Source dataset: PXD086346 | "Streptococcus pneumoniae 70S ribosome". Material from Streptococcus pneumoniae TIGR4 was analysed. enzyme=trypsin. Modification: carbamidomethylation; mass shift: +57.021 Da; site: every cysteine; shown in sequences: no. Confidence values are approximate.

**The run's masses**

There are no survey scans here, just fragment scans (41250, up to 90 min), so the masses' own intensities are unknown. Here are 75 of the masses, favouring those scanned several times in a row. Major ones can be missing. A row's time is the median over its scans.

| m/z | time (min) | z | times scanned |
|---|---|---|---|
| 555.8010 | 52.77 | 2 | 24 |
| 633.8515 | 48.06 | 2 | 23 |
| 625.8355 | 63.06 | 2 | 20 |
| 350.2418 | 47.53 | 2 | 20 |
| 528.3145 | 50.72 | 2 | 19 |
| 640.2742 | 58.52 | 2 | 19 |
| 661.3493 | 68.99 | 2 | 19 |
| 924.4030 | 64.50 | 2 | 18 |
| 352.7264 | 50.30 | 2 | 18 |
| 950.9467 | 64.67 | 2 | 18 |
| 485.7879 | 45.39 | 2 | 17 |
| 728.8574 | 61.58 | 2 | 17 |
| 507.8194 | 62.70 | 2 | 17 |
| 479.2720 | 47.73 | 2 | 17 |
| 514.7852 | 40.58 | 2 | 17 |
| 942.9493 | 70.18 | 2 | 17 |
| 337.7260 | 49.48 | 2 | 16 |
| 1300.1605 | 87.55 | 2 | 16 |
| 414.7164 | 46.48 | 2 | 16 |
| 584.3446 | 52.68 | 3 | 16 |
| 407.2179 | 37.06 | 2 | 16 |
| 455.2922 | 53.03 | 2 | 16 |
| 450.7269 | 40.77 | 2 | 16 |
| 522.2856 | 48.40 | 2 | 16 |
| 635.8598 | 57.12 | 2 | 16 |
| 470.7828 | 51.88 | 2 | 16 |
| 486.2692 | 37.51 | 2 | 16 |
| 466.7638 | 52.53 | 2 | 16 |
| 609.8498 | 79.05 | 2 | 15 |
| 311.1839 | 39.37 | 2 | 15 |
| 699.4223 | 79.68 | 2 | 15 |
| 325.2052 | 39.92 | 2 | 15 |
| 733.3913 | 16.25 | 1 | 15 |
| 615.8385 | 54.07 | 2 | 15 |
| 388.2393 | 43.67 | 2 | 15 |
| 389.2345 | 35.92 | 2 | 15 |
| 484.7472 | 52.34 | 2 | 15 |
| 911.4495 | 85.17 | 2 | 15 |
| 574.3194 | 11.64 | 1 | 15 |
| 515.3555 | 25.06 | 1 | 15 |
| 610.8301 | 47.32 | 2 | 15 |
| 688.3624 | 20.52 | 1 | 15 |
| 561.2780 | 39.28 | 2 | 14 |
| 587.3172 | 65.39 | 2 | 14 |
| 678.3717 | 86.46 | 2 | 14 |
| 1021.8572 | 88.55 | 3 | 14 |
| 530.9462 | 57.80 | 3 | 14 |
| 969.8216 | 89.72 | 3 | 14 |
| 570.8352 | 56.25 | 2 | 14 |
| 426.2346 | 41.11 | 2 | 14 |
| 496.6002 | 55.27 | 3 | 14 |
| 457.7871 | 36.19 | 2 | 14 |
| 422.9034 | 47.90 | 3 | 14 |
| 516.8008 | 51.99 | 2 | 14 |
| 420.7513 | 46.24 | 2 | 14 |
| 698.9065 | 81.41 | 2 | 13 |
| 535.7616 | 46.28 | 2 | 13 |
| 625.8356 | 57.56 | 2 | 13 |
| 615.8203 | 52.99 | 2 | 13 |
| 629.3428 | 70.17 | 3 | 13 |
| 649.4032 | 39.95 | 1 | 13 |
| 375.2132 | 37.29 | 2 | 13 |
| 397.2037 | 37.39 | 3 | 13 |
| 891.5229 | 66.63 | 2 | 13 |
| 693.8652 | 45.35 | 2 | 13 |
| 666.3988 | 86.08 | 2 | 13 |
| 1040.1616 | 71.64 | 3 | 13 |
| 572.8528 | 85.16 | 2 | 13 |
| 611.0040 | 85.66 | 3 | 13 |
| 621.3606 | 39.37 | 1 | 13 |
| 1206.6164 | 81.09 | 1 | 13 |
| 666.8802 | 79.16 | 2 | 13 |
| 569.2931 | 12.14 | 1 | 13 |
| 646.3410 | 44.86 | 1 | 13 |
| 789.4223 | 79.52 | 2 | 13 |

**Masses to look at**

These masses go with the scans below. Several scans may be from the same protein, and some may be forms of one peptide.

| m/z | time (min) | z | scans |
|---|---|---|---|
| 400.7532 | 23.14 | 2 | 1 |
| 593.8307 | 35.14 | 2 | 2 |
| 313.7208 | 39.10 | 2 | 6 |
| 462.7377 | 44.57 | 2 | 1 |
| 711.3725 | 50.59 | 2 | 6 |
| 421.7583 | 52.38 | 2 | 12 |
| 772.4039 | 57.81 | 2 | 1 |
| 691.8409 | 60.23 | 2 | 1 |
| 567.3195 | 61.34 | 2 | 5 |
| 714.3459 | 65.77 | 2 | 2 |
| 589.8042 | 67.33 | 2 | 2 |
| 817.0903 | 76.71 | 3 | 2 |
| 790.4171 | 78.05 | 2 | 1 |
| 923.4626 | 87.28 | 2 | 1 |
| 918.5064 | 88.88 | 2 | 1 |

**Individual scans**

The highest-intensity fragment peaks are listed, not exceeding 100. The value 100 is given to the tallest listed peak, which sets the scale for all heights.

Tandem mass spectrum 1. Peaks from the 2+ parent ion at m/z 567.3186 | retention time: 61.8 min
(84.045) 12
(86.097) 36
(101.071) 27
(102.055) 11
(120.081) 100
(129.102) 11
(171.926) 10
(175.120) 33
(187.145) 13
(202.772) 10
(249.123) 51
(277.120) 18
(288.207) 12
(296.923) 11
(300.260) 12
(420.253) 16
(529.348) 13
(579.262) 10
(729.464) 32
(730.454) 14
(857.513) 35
Peak assignments: 84.045 imm E-H2O, 86.097 imm L/I, 101.071 imm Q, 102.055 imm E, 120.081 imm F, 175.120 y1, 249.123 a2, 277.120 b2, 288.207 y2, 529.348 y4, 729.464 y6
Shortlist:
* FEQSLQILR [99%]
From: Conserved domain protein (SP_1363, A0A0H2UQG8)

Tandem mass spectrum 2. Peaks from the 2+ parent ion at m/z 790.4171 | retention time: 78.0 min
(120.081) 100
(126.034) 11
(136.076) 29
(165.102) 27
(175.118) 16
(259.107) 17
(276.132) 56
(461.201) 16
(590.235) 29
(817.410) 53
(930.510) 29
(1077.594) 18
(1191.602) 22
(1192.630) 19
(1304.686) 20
Peak assignments: 120.081 imm F, 175.118 y1, 259.107 b2-NH3, 276.132 b2, 817.410 y8, 1191.602 y11, 1304.686 y12
Shortlist:
* FQLNFIGTNAGELR [90%]
From: Capsular polysaccharide biosynthesis protein Cps4G (cps4G, A0A0H2UNE9)

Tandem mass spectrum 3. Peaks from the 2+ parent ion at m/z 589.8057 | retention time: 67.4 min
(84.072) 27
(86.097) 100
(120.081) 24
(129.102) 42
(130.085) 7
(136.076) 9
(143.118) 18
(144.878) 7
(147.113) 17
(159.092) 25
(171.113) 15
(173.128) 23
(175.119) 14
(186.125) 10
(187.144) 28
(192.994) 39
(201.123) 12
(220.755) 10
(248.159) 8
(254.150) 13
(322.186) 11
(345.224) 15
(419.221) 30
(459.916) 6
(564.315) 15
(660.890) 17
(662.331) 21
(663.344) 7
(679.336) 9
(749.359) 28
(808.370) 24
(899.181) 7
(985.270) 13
Peak assignments: 86.097 imm L/I, 120.081 imm F, 143.118 a2, 171.113 b2, 175.119 y1, 254.150 b3-H2O, 322.186 y2, 564.315 y4, 679.336 y5, 808.370 y6
Shortlist:
* GLTVEDIEFR [99%]
From: Glycine--tRNA ligase beta subunit (glyS, Q97PW6)

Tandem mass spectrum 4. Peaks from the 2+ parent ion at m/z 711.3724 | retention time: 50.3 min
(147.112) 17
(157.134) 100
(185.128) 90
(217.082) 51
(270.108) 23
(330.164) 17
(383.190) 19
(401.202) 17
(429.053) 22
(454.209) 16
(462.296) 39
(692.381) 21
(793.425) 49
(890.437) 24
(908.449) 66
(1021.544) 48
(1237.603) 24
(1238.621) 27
Peak assignments: 147.112 y1, 157.134 a2, 185.128 b2, 217.082 int. SE, 330.164 int. SEL, 383.190 b4-H2O, 401.202 b4, 462.296 y4, 692.381 y6, 793.425 y7, 890.437 y8-H2O, 908.449 y8, 1021.544 y9, 1237.603 y11
Shortlist:
* IASELDTTETTLK [99%]
From: Conserved domain protein (SP_1363, A0A0H2UQG8)

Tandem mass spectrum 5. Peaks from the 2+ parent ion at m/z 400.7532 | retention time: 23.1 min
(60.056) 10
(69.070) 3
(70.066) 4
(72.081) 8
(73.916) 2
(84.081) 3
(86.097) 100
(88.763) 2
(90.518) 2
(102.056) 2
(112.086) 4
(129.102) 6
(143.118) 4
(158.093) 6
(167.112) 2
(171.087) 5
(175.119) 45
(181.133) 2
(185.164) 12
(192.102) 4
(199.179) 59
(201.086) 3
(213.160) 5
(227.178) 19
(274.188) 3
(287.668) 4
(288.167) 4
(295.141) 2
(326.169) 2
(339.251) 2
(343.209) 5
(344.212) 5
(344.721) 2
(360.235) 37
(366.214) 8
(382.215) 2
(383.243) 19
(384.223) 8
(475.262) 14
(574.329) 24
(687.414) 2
Peak assignments: no assignments
Shortlist: no confident match

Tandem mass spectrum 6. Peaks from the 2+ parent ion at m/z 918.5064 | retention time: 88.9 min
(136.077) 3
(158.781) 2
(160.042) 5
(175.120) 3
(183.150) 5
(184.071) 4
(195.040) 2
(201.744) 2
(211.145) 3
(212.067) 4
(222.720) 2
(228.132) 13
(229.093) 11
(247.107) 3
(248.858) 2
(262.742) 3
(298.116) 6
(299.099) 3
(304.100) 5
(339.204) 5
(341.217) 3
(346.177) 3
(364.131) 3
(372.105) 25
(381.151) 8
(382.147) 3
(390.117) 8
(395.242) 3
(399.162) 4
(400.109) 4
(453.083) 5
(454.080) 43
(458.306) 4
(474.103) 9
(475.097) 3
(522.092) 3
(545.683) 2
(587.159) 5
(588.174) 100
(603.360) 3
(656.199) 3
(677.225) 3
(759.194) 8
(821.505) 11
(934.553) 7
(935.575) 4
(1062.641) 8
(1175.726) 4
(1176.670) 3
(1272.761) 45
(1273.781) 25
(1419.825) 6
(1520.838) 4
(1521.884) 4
Peak assignments: 136.077 imm Y, 175.120 y1, 212.067 b2-NH3, 229.093 b2, 298.116 b3-H2O, 299.099 b3-NH3, 339.204 int. PIQ, 346.177 int. TFP, 399.162 b4-H2O, 458.306 y4, 1062.641 y9, 1175.726 y10, 1272.761 y11, 1419.825 y12
Shortlist:
* NNSTFPIQLSYIGLIR [90%]
From: Capsular polysaccharide biosynthesis protein Cps4G (cps4G, A0A0H2UNE9)

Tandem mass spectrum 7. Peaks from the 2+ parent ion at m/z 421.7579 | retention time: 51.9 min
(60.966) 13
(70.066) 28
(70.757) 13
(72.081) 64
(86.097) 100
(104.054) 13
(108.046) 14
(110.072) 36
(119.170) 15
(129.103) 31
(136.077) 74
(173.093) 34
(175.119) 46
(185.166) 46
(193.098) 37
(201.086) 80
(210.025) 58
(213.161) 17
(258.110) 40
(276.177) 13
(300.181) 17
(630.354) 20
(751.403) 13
Peak assignments: no assignments
Shortlist: unidentified

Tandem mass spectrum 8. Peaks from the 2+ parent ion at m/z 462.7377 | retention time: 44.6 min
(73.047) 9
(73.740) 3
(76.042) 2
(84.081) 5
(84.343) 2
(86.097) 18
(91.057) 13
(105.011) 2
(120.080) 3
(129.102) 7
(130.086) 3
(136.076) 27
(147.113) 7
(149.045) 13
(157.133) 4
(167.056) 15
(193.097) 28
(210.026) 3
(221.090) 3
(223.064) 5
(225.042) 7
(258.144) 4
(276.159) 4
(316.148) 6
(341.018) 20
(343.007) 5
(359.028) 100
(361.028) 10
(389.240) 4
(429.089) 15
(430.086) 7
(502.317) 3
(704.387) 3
Peak assignments: 84.081 imm K-NH3, 86.097 imm L/I, 129.102 y1-H2O, 130.086 y1-NH3, 136.076 imm Y, 147.113 y1, 193.097 a2, 221.090 b2, 258.144 y2-H2O, 276.159 y2, 316.148 int. SDI, 389.240 y3, 502.317 y4, 704.387 y6
Shortlist:
* GYSDIIEK [99%]
From: UDP-N-acetylglucosamine 1-carboxyvinyltransferase 2 (murA2, Q97QW6)

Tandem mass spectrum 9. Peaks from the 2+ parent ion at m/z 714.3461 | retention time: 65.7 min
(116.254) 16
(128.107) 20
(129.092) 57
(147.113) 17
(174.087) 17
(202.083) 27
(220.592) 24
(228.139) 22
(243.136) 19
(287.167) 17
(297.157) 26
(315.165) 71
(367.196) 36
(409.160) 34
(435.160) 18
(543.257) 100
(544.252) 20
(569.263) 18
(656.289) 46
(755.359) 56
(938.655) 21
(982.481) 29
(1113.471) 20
Peak assignments: 147.113 y1, 174.087 a2, 202.083 b2, 287.167 a3, 297.157 b3-H2O, 315.165 b3, 367.196 y3, 569.263 y5, 656.289 y6, 755.359 y7, 982.481 y9
Shortlist:
* NSLMNIVSSDGYK [99%]
From: Capsular polysaccharide biosynthesis protein Cps4G (cps4G, A0A0H2UNE9)

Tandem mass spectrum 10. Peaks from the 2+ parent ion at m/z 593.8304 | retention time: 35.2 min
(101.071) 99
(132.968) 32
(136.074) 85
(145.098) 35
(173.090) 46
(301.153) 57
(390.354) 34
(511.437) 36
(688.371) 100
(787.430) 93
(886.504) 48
Peak assignments: 101.071 imm Q, 145.098 a2, 173.090 b2, 301.153 b3, 688.371 y7, 787.430 y8, 886.504 y9
Shortlist:
* TAQVVATGQGVR [90%]
From: Co-chaperonin GroES (groES, Q97NV3)

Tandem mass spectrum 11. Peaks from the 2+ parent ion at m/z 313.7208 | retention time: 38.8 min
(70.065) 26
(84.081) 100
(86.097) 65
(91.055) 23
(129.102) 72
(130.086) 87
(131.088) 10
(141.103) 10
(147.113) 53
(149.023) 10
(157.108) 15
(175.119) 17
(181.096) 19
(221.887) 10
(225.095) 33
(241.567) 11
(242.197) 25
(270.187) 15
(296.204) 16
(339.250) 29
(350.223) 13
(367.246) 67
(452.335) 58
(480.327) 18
Peak assignments: no assignments
Shortlist: none found

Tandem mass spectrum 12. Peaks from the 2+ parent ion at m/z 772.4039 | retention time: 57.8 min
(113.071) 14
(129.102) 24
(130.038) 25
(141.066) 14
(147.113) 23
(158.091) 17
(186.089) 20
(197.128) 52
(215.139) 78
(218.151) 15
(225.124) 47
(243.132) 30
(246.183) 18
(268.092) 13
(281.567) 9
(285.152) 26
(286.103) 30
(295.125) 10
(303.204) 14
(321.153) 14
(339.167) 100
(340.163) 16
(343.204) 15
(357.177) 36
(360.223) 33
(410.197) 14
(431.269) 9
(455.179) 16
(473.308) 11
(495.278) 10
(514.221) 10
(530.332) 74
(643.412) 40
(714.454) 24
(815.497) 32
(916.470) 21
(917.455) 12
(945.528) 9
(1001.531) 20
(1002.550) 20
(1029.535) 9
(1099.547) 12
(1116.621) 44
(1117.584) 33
Peak assignments: 129.102 y1-H2O, 147.113 y1, 158.091 int. NA-CO, 186.089 int. NA, 215.139 a2, 225.124 b2-H2O, 243.132 b2, 246.183 y2, 339.167 b3-H2O, 343.204 y3-NH3, 357.177 b3, 360.223 y3, 410.197 b4-H2O, 473.308 y4, 530.332 y5, 643.412 y6, 714.454 y7, 815.497 y8, 1099.547 y11-NH3
Shortlist:
* ELNAN(+0.98)GETALGLNVK [90%]
From: Conserved domain protein (SP_1363, A0A0H2UQG8)

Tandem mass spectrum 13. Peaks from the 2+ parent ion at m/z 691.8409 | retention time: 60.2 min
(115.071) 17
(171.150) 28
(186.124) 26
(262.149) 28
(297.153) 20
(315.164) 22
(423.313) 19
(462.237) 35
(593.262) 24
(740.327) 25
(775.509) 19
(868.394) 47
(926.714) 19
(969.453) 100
Peak assignments: 262.149 y2, 297.153 b3-H2O, 315.164 b3, 462.237 y4, 593.262 y5, 740.327 y6, 868.394 y7, 969.453 y8
Shortlist:
* LSNVTQFMAESR [99%]
From: Peptide chain release factor 3 (prfC, Q97SE4)

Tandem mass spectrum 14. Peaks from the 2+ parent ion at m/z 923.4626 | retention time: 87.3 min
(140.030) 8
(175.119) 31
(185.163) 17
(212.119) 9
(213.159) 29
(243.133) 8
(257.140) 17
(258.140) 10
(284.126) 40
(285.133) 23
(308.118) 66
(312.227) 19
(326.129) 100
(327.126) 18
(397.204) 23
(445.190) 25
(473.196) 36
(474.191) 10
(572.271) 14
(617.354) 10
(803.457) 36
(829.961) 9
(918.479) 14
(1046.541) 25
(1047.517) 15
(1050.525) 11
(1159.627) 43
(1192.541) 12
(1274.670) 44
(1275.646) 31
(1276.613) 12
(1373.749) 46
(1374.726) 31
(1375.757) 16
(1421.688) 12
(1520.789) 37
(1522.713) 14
Peak assignments: 175.119 y1, 243.133 int. LE, 257.140 int. HF-CO, 285.133 int. HF, 308.118 b3-H2O, 326.129 b3, 473.196 b4, 572.271 b5, 617.354 y5, 803.457 y7, 918.479 y8, 1046.541 y9, 1159.627 y10, 1274.670 y11, 1373.749 y12, 1520.789 y13
Shortlist:
* GMHFVDLQDVSSLLER [99%]
From: Conserved domain protein (SP_1363, A0A0H2UQG8)

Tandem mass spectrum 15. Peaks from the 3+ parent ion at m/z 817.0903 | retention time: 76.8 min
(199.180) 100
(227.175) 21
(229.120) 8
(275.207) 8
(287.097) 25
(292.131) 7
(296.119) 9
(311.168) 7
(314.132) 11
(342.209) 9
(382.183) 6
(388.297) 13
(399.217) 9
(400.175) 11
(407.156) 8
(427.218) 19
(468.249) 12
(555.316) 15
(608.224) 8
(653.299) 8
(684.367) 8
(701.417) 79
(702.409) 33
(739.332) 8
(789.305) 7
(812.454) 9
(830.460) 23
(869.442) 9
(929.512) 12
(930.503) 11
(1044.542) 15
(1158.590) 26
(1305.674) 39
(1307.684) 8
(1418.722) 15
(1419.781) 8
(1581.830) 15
Peak assignments: 199.180 a2, 227.175 b2, 229.120 int. ID, 275.207 y2, 287.097 int. DGN, 292.131 int. GAY, 314.132 int. EPS, 342.209 b3, 388.297 y3, 399.217 b4, 427.218 int. PSEL, 555.316 int. PSELK, 701.417 y6, 812.454 y7-H2O, 830.460 y7, 929.512 y8, 1044.542 y9, 1158.590 y10, 1305.674 y11, 1581.830 y13
Shortlist:
* LIDGNLNGAYLFNDVEPSELKK [99%]
From: Conserved domain protein (SP_1363, A0A0H2UQG8)

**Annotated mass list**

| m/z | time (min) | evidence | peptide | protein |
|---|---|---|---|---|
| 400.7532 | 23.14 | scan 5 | unlabelled | - |
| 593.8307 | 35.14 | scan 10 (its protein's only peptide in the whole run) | TAQVVATGQGVR | groES (rests on one peptide) |
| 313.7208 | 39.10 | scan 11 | unlabelled | - |
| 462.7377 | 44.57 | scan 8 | GYSDIIEK | murA2 |
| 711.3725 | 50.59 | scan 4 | IASELDTTETTLK | Conserved domain protein (A0A0H2UQG8) |
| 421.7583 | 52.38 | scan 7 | unlabelled | - |
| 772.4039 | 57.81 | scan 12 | ELNAN(+0.98)GETALGLNVK | Conserved domain protein (A0A0H2UQG8) |
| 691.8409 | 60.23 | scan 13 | LSNVTQFMAESR | prfC |
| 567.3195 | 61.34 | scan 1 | FEQSLQILR | Conserved domain protein (A0A0H2UQG8) |
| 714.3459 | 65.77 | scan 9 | NSLMNIVSSDGYK | cps4G |
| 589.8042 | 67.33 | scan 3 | GLTVEDIEFR | glyS |
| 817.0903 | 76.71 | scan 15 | LIDGNLNGAYLFNDVEPSELKK | Conserved domain protein (A0A0H2UQG8) |
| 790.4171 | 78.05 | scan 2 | FQLNFIGTNAGELR | cps4G |
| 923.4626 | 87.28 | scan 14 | GMHFVDLQDVSSLLER | Conserved domain protein (A0A0H2UQG8) |
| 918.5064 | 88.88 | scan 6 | NNSTFPIQLSYIGLIR | cps4G |

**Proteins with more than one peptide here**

- Scans 1, 4, 12, 14 and 15: 5 peptides of Conserved domain protein (SP_1363, A0A0H2UQG8). These scans cover residues 86-120, 187-201, 290-305 and 322-330 of its 344 residues.
- Scans 2, 6 and 9: 3 peptides of Capsular polysaccharide biosynthesis protein Cps4G (cps4G, A0A0H2UNE9). These scans cover residues 133-145, 173-188 and 206-219 of its 358 residues.